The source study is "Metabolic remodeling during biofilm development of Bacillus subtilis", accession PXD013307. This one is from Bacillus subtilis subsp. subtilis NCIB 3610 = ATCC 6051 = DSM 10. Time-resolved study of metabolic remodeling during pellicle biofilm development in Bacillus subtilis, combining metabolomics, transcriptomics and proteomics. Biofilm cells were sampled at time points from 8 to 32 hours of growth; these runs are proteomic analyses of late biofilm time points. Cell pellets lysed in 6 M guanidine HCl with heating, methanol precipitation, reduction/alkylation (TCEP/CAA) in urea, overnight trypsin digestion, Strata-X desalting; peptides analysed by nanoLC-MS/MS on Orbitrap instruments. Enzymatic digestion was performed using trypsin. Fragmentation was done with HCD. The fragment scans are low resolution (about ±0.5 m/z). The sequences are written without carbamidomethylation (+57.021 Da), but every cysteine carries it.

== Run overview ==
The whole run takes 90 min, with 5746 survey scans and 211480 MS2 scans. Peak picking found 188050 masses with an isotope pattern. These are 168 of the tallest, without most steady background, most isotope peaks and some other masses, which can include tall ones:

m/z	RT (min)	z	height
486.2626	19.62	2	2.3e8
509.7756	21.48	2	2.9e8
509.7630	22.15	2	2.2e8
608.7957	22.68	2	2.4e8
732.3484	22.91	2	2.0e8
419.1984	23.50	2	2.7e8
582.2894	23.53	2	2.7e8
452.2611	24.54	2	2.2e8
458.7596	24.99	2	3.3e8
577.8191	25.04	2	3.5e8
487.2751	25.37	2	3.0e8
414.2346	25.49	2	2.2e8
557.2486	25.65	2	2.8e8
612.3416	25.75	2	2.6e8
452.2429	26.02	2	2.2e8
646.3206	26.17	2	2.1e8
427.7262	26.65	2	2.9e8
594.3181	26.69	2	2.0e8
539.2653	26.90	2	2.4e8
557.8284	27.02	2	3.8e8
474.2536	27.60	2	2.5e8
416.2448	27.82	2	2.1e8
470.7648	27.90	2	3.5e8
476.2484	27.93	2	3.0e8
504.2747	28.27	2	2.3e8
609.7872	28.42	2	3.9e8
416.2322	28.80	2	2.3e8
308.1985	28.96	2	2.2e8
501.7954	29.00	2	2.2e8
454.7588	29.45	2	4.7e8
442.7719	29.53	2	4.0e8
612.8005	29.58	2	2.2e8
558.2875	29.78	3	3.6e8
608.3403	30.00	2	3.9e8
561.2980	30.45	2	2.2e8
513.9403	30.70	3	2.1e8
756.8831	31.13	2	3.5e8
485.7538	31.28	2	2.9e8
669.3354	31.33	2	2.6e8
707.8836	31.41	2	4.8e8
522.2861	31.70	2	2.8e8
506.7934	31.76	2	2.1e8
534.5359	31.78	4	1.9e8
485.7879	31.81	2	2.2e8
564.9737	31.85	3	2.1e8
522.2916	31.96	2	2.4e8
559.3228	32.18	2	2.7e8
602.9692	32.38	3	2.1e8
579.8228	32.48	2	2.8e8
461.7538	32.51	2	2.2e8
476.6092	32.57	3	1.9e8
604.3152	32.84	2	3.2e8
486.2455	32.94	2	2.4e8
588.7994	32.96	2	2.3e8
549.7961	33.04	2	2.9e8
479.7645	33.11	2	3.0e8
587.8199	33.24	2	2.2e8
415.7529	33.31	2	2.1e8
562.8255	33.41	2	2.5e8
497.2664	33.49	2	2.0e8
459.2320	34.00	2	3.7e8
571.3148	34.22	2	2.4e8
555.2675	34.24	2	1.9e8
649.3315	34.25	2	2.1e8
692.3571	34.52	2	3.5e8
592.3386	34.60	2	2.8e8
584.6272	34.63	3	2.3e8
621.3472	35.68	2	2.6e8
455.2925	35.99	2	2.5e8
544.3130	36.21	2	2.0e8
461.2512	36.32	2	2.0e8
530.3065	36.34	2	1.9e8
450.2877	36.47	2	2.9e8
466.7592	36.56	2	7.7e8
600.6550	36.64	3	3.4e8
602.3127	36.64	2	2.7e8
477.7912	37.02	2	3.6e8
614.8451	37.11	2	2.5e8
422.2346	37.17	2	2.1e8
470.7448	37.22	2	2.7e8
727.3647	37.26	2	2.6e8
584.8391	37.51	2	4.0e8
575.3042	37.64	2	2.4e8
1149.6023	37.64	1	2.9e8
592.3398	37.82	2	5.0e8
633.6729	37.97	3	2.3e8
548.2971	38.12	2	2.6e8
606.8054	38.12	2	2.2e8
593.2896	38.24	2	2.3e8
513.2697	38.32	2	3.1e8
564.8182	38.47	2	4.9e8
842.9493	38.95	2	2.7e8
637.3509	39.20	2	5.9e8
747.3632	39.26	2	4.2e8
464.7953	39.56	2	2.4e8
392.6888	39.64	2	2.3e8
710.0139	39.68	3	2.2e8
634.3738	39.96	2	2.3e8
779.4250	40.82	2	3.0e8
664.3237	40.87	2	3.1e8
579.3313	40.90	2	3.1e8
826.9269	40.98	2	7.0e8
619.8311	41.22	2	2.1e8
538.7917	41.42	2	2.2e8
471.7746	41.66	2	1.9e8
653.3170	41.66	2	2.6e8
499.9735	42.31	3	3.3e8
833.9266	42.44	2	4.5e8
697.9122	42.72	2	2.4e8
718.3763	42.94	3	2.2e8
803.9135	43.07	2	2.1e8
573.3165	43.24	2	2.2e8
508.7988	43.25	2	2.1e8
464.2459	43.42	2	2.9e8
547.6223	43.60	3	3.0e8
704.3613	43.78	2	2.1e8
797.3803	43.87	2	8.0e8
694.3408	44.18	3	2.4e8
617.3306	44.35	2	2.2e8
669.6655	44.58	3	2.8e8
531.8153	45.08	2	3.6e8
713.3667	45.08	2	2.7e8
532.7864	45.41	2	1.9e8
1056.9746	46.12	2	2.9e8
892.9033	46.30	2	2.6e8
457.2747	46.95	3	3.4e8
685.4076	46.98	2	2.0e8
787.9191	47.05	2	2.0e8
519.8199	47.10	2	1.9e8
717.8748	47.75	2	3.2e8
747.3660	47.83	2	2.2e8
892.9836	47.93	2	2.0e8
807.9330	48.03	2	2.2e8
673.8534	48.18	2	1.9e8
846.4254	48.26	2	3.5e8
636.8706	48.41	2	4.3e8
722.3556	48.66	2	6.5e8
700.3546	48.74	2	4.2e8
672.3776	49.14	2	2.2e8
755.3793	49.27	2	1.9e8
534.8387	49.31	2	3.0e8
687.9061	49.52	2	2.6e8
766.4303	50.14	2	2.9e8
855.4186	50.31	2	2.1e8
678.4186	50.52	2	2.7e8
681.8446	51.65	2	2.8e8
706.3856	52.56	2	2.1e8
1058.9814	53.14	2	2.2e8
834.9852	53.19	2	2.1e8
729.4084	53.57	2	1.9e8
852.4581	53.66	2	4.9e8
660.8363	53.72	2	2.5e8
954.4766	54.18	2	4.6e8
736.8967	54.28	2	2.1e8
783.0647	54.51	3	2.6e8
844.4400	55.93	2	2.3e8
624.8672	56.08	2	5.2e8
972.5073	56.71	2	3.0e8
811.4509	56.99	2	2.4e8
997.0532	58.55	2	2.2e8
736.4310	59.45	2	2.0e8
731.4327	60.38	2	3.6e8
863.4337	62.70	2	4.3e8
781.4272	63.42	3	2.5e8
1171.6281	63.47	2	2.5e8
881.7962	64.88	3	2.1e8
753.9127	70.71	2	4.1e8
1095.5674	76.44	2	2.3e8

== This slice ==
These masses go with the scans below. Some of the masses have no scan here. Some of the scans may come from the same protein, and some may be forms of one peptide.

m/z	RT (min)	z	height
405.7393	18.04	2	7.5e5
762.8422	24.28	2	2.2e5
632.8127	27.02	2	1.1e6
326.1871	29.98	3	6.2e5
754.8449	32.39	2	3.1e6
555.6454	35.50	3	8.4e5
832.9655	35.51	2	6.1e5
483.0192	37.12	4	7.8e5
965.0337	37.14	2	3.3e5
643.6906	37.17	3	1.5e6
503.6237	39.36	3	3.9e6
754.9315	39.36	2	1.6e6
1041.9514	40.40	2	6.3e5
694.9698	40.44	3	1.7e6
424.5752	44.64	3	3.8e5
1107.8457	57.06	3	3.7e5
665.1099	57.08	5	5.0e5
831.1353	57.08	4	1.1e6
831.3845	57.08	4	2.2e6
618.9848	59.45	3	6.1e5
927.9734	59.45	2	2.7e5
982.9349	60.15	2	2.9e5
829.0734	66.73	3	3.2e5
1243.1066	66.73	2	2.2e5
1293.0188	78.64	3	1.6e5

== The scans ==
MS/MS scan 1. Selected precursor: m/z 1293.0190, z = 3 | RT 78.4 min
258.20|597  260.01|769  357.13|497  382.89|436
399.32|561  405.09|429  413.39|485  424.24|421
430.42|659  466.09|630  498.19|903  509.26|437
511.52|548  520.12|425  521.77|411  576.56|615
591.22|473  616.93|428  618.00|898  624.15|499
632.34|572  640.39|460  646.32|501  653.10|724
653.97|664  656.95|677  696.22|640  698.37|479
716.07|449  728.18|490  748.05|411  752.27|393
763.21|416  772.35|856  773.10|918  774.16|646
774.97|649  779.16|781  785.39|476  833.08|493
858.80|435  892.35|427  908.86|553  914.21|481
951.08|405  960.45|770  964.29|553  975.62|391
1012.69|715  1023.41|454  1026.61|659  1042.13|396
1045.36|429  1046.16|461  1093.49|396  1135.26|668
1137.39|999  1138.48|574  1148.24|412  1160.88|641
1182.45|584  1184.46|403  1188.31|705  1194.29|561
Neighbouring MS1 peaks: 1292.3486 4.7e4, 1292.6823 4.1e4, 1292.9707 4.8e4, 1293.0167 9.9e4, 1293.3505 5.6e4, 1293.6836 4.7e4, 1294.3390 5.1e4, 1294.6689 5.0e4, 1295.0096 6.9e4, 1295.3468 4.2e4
Match: unknown

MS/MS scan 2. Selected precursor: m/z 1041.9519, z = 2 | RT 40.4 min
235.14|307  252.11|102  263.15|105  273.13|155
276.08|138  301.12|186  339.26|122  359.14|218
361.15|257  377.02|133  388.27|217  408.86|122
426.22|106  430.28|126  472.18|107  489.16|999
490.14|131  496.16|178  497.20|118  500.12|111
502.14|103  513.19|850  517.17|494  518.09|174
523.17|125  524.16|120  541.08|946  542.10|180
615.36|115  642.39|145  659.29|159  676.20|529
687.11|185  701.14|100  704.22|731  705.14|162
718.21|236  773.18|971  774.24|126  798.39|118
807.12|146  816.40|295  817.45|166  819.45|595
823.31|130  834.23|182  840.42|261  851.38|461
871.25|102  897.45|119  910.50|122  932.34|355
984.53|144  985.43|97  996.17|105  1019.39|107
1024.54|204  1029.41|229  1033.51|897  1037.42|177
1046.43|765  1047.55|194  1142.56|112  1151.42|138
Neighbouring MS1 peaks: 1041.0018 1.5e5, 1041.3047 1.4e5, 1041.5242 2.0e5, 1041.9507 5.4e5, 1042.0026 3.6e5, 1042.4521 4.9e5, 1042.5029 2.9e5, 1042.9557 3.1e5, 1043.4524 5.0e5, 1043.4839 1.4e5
Match: DSSNHYFWNITNDQGER
Match confidence: high
Peak labels: 361.15 is y3 | 489.16 is y4 | 718.21 is y6 | 819.45 is y7 | 932.34 is y8 | 1046.43 is y9 | 840.42 is y13^2+ | 897.45 is y14^2+ | 984.53 is y16^2+ | 541.08 is b5 | 704.22 is b6 | 851.38 is b7 | 1037.42 is b8 | 1151.42 is b9 | 472.18 is y4-NH3 | 701.14 is y6-NH3 | 1029.41 is y9-NH3 | 523.17 is b5-H2O | 687.11 is b6-NH3 | 834.23 is b7-NH3 | 1019.39 is b8-H2O | 513.19 is a5 | 676.20 is a6 | 823.31 is a7 | 490.14 is y4 isotope | 542.10 is b5 isotope | 705.14 is b6 isotope | 1047.55 is y9 isotope

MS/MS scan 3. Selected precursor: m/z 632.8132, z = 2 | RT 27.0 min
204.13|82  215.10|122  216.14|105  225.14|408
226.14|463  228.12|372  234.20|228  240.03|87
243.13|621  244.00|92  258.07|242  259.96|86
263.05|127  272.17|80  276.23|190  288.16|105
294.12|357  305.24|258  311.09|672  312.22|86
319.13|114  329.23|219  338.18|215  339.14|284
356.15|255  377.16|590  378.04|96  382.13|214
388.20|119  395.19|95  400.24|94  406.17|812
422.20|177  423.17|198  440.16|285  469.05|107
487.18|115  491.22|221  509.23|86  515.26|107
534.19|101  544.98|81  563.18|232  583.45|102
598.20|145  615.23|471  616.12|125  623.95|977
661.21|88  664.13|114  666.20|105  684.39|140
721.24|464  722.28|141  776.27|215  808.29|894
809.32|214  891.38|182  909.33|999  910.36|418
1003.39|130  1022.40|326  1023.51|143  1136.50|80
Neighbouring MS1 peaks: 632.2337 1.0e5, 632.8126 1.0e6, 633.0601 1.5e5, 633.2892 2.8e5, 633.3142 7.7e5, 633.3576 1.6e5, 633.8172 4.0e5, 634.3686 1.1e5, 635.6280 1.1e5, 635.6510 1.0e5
Match: QNITSGTWTEK
Match confidence: high
Peak labels: 377.16 is y3 | 563.18 is y4 | 664.13 is y5 | 721.24 is y6 | 808.29 is y7 | 909.33 is y8 | 1022.40 is y9 | 1136.50 is y10 | 243.13 is b2 | 356.15 is b3 | 258.07 is y2-H2O | 891.38 is y8-H2O | 338.18 is b3-H2O | 339.14 is b3-NH3 | 440.16 is b4-NH3 | 215.10 is a2 | 623.95 is prec-H2O^2+ | 378.04 is y3 isotope | 722.28 is y6 isotope | 809.32 is y7 isotope | 910.36 is y8 isotope | 1023.51 is y9 isotope

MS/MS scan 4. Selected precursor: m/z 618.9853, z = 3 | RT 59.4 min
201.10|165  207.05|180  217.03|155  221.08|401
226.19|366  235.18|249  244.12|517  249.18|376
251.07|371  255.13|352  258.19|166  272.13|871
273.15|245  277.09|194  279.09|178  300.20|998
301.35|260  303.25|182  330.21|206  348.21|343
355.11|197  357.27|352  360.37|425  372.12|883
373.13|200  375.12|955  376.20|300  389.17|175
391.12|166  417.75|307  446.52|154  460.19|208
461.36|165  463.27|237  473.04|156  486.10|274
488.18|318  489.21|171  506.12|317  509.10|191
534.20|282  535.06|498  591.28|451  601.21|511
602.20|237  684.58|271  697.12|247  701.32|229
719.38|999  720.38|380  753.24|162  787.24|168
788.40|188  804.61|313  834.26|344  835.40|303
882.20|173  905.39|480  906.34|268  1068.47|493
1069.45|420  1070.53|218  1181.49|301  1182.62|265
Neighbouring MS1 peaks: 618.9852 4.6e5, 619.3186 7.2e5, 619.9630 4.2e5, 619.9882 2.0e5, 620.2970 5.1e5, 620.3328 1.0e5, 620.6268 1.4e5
Match: MGWLWLYADPLHPQK
Match confidence: high
Peak labels: 372.12 is y3 | 509.10 is y4 | 255.13 is y4^2+ | 719.38 is y6 | 360.37 is y6^2+ | 417.75 is y7^2+ | 279.09 is y7^3+ | 905.39 is y8 | 1068.47 is y9 | 535.06 is y9^2+ | 1181.49 is y10 | 591.28 is y10^2+ | 684.58 is y11^2+ | 375.12 is b3 | 488.18 is b4 | 787.24 is b6 | 355.11 is y3-NH3 | 701.32 is y6-H2O | 460.19 is a4 | 834.26 is y13^2+ or y7 | 373.13 is y3 isotope | 376.20 is b3 isotope | 720.38 is y6 isotope | 906.34 is y8 isotope | 1069.45 is y9 isotope | 1182.62 is y10 isotope

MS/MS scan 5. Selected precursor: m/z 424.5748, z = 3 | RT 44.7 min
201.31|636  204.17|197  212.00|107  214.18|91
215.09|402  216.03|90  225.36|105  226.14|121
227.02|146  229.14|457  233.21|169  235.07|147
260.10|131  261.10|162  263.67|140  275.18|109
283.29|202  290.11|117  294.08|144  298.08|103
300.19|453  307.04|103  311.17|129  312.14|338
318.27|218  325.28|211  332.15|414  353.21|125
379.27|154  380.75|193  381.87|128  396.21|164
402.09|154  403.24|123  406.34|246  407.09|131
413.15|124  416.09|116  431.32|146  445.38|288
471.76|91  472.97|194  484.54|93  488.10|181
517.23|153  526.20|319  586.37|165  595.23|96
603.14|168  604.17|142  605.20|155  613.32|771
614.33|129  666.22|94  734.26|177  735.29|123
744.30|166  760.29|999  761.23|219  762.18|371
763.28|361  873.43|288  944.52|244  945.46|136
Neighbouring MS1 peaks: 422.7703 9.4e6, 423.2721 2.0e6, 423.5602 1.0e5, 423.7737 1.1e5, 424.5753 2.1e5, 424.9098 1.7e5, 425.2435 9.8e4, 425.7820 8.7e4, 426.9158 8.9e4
Match: VDIALFSTIHR
Match confidence: high
Peak labels: 312.14 is y2 | 526.20 is y4 | 263.67 is y4^2+ | 613.32 is y5 | 760.29 is y6 | 380.75 is y6^2+ | 873.43 is y7 | 944.52 is y8 | 472.97 is y8^2+ | 215.09 is b2 | 300.19 is a3 | 614.33 is y5 isotope | 761.23 is y6 isotope | 945.46 is y8 isotope

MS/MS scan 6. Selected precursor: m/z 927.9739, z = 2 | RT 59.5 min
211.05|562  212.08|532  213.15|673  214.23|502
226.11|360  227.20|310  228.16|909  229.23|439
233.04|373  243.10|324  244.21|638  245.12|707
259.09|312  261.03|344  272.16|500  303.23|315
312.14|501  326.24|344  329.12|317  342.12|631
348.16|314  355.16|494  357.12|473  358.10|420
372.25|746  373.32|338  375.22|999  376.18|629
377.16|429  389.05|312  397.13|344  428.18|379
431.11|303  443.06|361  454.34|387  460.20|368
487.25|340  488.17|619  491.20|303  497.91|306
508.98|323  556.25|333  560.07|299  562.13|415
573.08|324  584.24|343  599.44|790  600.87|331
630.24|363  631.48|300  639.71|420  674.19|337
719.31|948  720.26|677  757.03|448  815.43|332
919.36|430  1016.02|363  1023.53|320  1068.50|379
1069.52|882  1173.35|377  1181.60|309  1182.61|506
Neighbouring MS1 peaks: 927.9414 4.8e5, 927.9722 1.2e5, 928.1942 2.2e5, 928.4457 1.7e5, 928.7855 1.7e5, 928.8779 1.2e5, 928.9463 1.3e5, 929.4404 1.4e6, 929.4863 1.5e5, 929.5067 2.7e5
The same neutral mass as scan 4, at another charge and at about the same time. Shared peaks include scan 4's b3, b4, y3, y6, y9 and y10.
Match: MGWLWLYADPLHPQK
Match confidence: fairly high
Peak labels: 372.25 is y3 | 719.31 is y6 | 1068.50 is y9 | 1181.60 is y10 | 375.22 is b3 | 488.17 is b4 | 674.19 is b5 | 357.12 is b3-H2O | 919.36 is prec-H2O^2+

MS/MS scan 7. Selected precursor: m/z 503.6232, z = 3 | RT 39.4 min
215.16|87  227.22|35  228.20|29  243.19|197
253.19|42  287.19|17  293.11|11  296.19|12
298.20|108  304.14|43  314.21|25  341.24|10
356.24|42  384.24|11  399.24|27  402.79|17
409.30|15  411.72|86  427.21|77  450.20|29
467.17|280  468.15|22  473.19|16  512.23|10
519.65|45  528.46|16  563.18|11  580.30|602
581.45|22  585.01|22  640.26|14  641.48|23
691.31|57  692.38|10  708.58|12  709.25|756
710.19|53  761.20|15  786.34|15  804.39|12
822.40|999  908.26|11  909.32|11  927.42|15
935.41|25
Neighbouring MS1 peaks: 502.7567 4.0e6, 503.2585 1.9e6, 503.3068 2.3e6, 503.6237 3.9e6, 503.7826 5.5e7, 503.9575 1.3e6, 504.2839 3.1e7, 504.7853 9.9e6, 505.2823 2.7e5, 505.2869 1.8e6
Match: LNLLQSTVSHQLR
Match confidence: fairly high
Peak labels: 585.01 is y10^2+ | 641.48 is y11^2+ | 399.24 is y3-NH3 | 411.72 is y7-H2O^2+

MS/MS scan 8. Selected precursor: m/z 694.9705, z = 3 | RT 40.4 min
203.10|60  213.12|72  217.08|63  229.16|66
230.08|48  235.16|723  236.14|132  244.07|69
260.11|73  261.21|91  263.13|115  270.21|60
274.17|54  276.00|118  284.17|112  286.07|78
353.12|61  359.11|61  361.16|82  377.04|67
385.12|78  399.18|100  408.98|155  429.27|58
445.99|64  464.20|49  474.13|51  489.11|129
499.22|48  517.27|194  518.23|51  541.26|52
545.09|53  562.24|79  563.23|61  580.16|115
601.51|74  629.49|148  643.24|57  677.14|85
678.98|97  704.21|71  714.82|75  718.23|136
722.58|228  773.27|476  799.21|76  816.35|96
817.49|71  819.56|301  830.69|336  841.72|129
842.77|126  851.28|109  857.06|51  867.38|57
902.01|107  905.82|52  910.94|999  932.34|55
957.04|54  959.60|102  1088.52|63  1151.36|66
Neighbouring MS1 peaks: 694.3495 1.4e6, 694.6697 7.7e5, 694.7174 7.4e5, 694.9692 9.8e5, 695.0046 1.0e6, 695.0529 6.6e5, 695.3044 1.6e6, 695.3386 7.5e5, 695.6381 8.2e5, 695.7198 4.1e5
The same neutral mass as scan 2, at another charge and at about the same time. Recurring here: that scan's b6, b7, b9, y3, y4, y6, y7 and y8.
Match: DSSNHYFWNITNDQGER
Match confidence: fairly high
Peak labels: 361.16 is y3 | 489.11 is y4 | 718.23 is y6 | 819.56 is y7 | 932.34 is y8 | 203.10 is b2 | 541.26 is b5 | 704.21 is b6 | 851.28 is b7 | 1151.36 is b9 | 286.07 is y2-H2O

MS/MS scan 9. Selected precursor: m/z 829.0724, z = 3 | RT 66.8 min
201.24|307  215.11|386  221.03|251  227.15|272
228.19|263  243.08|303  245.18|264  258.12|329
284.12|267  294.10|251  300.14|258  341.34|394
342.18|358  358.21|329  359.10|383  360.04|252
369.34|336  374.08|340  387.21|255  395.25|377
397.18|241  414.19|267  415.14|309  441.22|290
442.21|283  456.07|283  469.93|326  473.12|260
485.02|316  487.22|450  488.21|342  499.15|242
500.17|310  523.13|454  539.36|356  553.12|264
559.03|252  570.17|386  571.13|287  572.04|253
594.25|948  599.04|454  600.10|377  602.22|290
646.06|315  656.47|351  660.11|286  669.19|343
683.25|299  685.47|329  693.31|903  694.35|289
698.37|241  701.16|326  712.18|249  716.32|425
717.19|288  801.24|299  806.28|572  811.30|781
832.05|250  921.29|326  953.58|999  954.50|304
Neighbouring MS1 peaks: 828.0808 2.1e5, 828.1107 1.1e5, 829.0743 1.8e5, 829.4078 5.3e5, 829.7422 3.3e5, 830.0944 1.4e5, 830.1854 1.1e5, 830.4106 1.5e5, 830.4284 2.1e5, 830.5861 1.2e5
Match: ETEQSAADLDEETLFLVAQTFK
Match confidence: high
Peak labels: 294.10 is y2 | 395.25 is y3 | 523.13 is y4 | 594.25 is y5 | 693.31 is y6 | 806.28 is y7 | 953.58 is y8 | 646.06 is b6 | 660.11 is b12^2+ | 694.35 is y6 isotope | 954.50 is y8 isotope

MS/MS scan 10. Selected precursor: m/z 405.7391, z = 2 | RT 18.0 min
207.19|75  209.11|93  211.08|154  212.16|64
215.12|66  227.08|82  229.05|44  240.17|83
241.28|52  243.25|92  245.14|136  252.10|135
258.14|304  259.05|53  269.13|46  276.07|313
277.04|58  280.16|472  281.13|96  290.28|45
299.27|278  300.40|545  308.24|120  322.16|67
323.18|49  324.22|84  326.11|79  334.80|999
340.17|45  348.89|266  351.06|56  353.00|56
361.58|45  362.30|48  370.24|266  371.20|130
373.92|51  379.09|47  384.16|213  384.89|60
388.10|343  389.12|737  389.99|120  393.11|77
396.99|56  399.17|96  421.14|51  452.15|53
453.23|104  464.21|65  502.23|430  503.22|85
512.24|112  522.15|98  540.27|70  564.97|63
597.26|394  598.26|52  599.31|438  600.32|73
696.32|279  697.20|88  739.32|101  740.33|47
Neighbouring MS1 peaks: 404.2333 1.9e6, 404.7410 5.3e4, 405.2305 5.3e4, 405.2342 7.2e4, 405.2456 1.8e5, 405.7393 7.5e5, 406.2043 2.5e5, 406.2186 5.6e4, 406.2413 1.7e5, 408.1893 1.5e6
Match: no confident match

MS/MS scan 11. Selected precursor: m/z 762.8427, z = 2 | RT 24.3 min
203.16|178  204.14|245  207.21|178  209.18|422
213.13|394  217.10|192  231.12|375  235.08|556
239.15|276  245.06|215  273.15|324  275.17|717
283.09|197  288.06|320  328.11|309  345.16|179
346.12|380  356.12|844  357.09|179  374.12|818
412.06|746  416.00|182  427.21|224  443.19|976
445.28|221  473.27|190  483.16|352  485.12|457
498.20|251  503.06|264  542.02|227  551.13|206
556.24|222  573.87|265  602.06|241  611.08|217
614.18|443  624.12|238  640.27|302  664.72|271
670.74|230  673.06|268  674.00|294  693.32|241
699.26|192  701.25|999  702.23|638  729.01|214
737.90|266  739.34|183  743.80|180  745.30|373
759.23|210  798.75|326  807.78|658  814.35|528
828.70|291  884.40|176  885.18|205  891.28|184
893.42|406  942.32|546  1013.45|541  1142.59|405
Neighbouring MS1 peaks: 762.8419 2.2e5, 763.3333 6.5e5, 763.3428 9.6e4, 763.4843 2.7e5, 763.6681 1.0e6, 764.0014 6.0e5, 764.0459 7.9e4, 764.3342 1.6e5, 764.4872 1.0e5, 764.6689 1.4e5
Match: SEQAYENM[Oxidation]IPNGR
Match confidence: fairly high
Peak labels: 346.12 is y3 | 443.19 is y4 | 556.24 is y5 | 217.10 is b2 | 345.16 is b3 | 416.00 is b4 | 551.13 is a5 | 328.11 is b3-NH3 or y3-H2O

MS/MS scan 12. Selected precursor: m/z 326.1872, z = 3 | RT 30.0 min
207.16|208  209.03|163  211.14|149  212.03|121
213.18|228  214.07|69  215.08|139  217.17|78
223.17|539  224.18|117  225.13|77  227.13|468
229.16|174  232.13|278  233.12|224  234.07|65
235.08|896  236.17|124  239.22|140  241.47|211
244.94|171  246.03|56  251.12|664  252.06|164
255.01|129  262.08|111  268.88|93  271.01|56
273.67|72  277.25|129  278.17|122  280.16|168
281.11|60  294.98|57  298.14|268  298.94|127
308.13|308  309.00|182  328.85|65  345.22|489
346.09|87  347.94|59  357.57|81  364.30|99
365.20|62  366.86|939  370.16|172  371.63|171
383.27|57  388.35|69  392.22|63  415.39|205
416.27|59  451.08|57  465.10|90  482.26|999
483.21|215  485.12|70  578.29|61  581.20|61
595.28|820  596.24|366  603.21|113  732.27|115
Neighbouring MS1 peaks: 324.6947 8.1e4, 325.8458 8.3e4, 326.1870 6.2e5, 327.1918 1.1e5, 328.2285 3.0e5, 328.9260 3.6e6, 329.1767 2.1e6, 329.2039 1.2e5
Match: FPHLHIGR
Match confidence: high
Peak labels: 232.13 is y2 | 345.22 is y3 | 482.26 is y4 | 595.28 is y5 | 298.14 is y5^2+ | 366.86 is y6^2+ | 415.39 is y7^2+ | 215.08 is y2-NH3 | 578.29 is y5-NH3 | 227.13 is b2-H2O | 217.17 is a2 | 483.21 is y4 isotope | 596.24 is y5 isotope

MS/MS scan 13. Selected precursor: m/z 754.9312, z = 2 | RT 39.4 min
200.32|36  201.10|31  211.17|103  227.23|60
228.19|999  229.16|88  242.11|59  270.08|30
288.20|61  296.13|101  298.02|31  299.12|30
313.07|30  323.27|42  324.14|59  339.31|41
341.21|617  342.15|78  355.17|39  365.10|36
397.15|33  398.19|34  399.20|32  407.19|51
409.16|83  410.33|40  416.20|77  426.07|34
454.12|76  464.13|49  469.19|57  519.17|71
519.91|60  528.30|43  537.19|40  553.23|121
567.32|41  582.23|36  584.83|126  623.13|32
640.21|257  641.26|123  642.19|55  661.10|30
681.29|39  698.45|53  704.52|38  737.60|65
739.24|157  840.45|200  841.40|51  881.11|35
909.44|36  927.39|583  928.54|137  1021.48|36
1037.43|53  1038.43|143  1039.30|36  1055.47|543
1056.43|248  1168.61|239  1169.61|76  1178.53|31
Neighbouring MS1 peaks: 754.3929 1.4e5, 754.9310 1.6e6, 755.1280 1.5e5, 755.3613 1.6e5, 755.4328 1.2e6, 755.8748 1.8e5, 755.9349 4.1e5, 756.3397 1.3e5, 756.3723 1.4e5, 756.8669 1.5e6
Match: LNLLQSTVSHQLR
Match confidence: high
Peak labels: 288.20 is y2 | 416.20 is y3 | 553.23 is y4 | 640.21 is y5 | 739.24 is y6 | 840.45 is y7 | 927.39 is y8 | 1055.47 is y9 | 528.30 is y9^2+ | 1168.61 is y10 | 584.83 is y10^2+ | 698.45 is y12^2+ | 228.19 is b2 | 341.21 is b3 | 454.12 is b4 | 582.23 is b5 | 270.08 is y2-H2O | 398.19 is y3-H2O | 909.44 is y8-H2O | 1037.43 is y9-H2O | 1038.43 is y9-NH3 | 211.17 is b2-NH3 | 323.27 is b3-H2O | 324.14 is b3-NH3 | 313.07 is a3 | 641.26 is y5 isotope | 928.54 is y8 isotope | 1039.30 is y9-NH3 isotope | 1056.43 is y9 isotope | 1169.61 is y10 isotope

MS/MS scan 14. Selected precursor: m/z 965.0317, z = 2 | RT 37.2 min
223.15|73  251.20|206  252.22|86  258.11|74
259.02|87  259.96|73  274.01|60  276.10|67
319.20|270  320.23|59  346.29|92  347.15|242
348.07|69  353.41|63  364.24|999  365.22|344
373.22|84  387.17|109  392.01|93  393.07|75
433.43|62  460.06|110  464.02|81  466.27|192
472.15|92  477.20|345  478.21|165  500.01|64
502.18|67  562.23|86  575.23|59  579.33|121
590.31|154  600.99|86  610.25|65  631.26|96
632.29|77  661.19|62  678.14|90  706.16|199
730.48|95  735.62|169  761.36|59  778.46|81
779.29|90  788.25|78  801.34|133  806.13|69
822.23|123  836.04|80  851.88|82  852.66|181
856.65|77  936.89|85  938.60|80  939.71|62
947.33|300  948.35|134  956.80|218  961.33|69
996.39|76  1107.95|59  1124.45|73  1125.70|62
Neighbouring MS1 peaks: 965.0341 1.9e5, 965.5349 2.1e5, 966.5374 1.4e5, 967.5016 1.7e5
Match: ILHLLSQGEHAVNGIAEK
Match confidence: high
Peak labels: 276.10 is y2 | 347.15 is y3 | 460.06 is y4 | 631.26 is y6 | 801.34 is y8 | 1124.45 is y11 | 851.88 is y16^2+ | 364.24 is b3 | 477.20 is b4 | 590.31 is b5 | 258.11 is y2-H2O | 259.02 is y2-NH3 | 346.29 is b3-H2O | 788.25 is b7-NH3 | 562.23 is a5 | 365.22 is b3 isotope

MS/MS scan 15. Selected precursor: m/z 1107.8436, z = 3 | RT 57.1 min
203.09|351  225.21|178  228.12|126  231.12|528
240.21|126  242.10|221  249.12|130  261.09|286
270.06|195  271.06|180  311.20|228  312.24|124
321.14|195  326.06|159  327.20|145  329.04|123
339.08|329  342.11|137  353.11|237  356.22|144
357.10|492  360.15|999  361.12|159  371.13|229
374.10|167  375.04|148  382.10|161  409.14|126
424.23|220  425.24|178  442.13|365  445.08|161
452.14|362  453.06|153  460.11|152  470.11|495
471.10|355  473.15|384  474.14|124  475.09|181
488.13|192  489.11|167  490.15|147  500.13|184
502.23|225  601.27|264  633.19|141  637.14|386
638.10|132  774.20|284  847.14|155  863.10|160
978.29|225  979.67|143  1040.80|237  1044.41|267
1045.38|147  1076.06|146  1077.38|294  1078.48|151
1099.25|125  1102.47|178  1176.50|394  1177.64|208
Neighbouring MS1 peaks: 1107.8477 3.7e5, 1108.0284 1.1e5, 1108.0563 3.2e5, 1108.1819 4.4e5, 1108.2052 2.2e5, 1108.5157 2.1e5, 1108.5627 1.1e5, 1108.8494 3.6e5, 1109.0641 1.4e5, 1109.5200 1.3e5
Match: EGTSIYYSPEDEHVLDVLQQMIHHTQHD
Match confidence: fairly high
Peak labels: 500.13 is y4 | 637.14 is y5 | 774.20 is y6 | 1040.80 is y17^2+ | 488.13 is b5 | 382.10 is y3-NH3 | 270.06 is b3-H2O | 357.10 is b4-H2O | 633.19 is b6-H2O | 638.10 is y5 isotope

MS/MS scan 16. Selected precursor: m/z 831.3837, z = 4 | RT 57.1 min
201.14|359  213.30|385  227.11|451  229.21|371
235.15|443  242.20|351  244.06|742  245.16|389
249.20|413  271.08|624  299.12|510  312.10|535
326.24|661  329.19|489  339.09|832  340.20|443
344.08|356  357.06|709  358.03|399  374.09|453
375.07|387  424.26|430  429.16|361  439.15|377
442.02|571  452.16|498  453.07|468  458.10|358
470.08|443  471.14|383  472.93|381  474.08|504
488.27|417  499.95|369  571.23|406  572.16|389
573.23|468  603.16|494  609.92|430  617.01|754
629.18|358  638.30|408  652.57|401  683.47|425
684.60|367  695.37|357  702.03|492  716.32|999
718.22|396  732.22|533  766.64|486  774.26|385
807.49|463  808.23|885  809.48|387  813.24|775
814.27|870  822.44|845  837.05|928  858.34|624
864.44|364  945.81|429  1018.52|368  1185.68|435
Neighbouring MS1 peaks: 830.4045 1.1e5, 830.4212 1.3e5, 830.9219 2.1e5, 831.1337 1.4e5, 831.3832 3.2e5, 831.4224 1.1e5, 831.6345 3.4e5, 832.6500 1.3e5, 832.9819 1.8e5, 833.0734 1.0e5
Match: EGTSIYYSPEDEHVLDVLQQMIHHTQHD with an M+1 precursor
Match confidence: very low
Not ruled out: EGTSIYYSPEDEHVLDVLQ[Deamidated]QMIHHTQHD (very low); EGTSIYYSPEDEHVLDVLQQ[Deamidated]MIHHTQHD (very low)
Peak labels, assuming the first: 271.08 is y2 | 774.26 is y6 | 1018.52 is y8 | 858.34 is y14^2+ | 488.27 is b5 | 814.27 is b7

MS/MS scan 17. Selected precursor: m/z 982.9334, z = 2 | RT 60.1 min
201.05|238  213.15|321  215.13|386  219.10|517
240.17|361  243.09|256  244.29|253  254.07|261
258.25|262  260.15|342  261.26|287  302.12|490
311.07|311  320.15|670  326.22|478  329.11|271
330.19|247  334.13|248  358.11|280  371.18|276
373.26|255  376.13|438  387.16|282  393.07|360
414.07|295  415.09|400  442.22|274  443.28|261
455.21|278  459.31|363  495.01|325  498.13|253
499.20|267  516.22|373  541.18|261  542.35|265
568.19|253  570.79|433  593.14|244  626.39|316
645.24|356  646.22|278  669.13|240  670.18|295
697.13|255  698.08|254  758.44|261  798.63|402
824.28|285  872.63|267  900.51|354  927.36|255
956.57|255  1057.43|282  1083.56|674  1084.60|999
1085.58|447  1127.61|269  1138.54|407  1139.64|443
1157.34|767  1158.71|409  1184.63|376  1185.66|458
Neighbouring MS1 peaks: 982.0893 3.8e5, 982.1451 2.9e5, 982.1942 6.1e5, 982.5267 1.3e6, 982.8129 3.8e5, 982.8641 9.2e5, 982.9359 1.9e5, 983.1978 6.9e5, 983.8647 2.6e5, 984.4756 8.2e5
Match: AFTLEDMTEEEFEAFR
Match confidence: high
Peak labels: 393.07 is y3 | 669.13 is y5 | 927.36 is y7 | 1157.34 is y9 | 219.10 is b2 | 320.15 is b3 | 201.05 is b2-H2O | 302.12 is b3-H2O

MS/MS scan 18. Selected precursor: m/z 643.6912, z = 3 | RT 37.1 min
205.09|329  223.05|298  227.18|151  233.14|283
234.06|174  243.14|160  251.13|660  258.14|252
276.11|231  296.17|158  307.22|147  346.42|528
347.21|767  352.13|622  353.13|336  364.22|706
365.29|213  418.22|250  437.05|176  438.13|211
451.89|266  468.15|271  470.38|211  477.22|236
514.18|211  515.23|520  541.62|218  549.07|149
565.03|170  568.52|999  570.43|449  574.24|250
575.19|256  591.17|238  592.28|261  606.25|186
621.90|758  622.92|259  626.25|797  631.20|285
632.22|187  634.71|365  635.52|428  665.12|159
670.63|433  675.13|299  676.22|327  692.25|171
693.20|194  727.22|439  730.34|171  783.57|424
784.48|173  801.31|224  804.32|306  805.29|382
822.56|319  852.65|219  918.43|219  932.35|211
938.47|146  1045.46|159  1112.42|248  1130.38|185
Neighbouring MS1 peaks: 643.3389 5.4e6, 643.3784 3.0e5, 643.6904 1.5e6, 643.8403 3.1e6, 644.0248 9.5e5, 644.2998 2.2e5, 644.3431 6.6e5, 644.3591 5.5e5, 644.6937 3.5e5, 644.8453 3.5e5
Same neutral mass as scan 14, at another charge and at about the same time. Recurring here: that scan's b3, b4, y2, y3, y6 and y8.
Match: ILHLLSQGEHAVNGIAEK
Match confidence: high
Peak labels: 276.11 is y2 | 347.21 is y3 | 631.20 is y6 | 730.34 is y7 | 801.31 is y8 | 938.47 is y9 | 670.63 is y13^2+ | 727.22 is y14^2+ | 783.57 is y15^2+ | 568.52 is y16^3+ | 606.25 is y17^3+ | 227.18 is b2 | 364.22 is b3 | 477.22 is b4 | 805.29 is b7 | 565.03 is b10^2+ | 258.14 is y2-H2O | 365.29 is b3 isotope

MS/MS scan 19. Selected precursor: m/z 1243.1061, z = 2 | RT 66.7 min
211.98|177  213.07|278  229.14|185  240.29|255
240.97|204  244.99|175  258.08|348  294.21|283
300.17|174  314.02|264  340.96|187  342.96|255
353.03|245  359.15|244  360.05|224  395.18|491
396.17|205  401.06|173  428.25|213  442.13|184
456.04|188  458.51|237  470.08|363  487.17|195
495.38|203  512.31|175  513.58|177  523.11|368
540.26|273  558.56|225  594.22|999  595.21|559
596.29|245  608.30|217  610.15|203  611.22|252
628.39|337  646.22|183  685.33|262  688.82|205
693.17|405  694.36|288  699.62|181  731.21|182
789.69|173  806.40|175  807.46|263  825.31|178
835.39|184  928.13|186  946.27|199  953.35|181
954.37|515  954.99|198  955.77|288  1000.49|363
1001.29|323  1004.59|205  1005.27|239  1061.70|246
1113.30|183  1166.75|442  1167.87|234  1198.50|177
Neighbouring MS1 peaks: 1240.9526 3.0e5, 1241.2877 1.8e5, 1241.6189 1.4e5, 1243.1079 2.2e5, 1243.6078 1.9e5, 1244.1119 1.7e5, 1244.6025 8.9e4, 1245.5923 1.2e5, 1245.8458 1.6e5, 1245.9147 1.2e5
The same neutral mass as scan 9, at another charge and at about the same time. Recurring here: that scan's b6, y2, y3, y4, y5, y6, y7 and y8.
Match: ETEQSAADLDEETLFLVAQTFK
Match confidence: high
Peak labels: 294.21 is y2 | 395.18 is y3 | 523.11 is y4 | 594.22 is y5 | 693.17 is y6 | 806.40 is y7 | 953.35 is y8 | 646.22 is b6 | 213.07 is b2-H2O | 470.08 is b4-H2O

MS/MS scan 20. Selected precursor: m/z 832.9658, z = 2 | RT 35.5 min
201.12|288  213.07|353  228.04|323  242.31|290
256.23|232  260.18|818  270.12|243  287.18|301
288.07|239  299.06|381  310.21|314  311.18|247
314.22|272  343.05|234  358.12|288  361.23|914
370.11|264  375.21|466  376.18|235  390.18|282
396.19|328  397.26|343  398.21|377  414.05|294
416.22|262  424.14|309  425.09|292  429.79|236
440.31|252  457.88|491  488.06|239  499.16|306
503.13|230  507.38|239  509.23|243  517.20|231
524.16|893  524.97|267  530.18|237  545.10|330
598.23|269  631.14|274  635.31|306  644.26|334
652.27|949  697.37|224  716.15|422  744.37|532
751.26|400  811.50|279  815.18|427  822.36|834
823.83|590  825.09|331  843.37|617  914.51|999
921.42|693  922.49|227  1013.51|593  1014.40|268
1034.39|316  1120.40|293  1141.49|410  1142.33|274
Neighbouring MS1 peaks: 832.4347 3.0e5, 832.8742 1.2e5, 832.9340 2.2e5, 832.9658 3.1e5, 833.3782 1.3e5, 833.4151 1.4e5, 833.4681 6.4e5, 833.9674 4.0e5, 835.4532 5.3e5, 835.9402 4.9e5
Match: KASEGGTIVAVQYTIK
Match confidence: high
Peak labels: 260.18 is y2 | 361.23 is y3 | 524.16 is y4 | 652.27 is y5 | 751.26 is y6 | 822.36 is y7 | 921.42 is y8 | 1034.39 is y9 | 287.18 is b3 | 416.22 is b4 | 530.18 is b6 | 631.14 is b7 | 744.37 is b8 | 843.37 is b9 | 914.51 is b10 | 457.88 is b10^2+ | 1013.51 is b11 | 1141.49 is b12 | 270.12 is b3-NH3 | 398.21 is b4-H2O | 507.38 is b11^2+ or y4-NH3 | 823.83 is prec-H2O^2+ | 524.97 is y4 isotope | 922.49 is y8 isotope | 1014.40 is b11 isotope | 1142.33 is b12 isotope

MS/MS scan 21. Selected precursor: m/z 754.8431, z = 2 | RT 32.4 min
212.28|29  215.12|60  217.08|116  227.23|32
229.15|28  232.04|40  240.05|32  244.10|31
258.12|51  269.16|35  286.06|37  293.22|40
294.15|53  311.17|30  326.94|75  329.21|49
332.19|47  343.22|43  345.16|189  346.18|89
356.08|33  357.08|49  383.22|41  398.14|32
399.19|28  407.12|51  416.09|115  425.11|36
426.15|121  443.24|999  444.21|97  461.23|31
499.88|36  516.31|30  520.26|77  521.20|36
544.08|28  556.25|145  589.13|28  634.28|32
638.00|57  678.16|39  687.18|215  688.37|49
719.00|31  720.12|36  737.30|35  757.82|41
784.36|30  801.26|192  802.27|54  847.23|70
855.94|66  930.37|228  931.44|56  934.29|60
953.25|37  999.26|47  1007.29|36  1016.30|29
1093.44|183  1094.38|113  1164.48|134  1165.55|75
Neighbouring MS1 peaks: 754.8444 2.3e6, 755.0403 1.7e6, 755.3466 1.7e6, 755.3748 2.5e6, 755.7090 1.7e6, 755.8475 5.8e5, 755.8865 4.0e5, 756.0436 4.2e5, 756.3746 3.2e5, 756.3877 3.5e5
Relative to scan 11, this peptide measures about 16.00 Da lighter. Recurring here: that scan's b2, b3, b4, y4 and y5.
Match: SEQAYENMIPNGR
Match confidence: high
Peak labels: 232.04 is y2 | 443.24 is y4 | 556.25 is y5 | 687.18 is y6 | 801.26 is y7 | 930.37 is y8 | 1093.44 is y9 | 1164.48 is y10 | 217.08 is b2 | 345.16 is b3 | 416.09 is b4 | 953.25 is b8 | 215.12 is y2-NH3 | 425.11 is y4-H2O | 426.15 is y4-NH3 | 784.36 is y7-NH3 | 326.94 is b3-H2O | 398.14 is b4-H2O | 444.21 is y4 isotope | 688.37 is y6 isotope | 802.27 is y7 isotope | 931.44 is y8 isotope | 1094.38 is y9 isotope | 1165.55 is y10 isotope

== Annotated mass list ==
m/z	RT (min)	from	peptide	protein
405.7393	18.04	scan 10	unknown	-
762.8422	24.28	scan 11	SEQAYENM[Oxidation]IPNGR	ydgE
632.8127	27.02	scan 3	QNITSGTWTEK	ydgE
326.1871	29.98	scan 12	FPHLHIGR	tenI
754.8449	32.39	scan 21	SEQAYENMIPNGR	ydgE
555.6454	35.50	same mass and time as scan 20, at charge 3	KASEGGTIVAVQYTIK	yxkC
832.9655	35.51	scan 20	KASEGGTIVAVQYTIK	yxkC
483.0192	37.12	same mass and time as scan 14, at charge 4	ILHLLSQGEHAVNGIAEK	czrA
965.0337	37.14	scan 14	ILHLLSQGEHAVNGIAEK	czrA
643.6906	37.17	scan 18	ILHLLSQGEHAVNGIAEK	czrA
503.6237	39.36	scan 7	LNLLQSTVSHQLR	czrA
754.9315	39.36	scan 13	LNLLQSTVSHQLR	czrA
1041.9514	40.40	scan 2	DSSNHYFWNITNDQGER	ydgE
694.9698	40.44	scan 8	DSSNHYFWNITNDQGER	ydgE
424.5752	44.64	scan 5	VDIALFSTIHR	tenI
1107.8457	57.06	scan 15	EGTSIYYSPEDEHVLDVLQQMIHHTQHD	czrA
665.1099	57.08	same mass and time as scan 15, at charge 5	EGTSIYYSPEDEHVLDVLQQMIHHTQHD	czrA
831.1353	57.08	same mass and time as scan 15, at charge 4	EGTSIYYSPEDEHVLDVLQQMIHHTQHD	czrA
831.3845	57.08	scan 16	EGTSIYYSPEDEHVLDVLQQMIHHTQHD with an M+1 precursor (modification uncertain)	czrA
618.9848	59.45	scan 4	MGWLWLYADPLHPQK	ydgE
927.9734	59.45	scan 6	MGWLWLYADPLHPQK	ydgE
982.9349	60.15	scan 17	AFTLEDMTEEEFEAFR	ydgE
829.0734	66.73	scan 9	ETEQSAADLDEETLFLVAQTFK	czrA
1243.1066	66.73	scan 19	ETEQSAADLDEETLFLVAQTFK	czrA
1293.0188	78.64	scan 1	unknown	-

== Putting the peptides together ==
- Scans 2, 3, 4, 6, 8, 11, 17 and 21: 5 peptides of Uncharacterized N-acetyltransferase YdgE (ydgE, P96703). These scans cover residues 2-17, 27-37 and 43-87 of its 157 residues.
- Scans 5 and 12: 2 peptides of Thiazole tautomerase (tenI, P25053). These scans cover residues 65-75 and 92-99 of its 205 residues.
- Scans 7, 9, 13, 14, 15, 16, 18 and 19: 4 peptides of HTH-type transcriptional repressor CzrA (czrA, O31844). These scans cover residues 6-27, 37-67 and 80-107 of its 107 residues.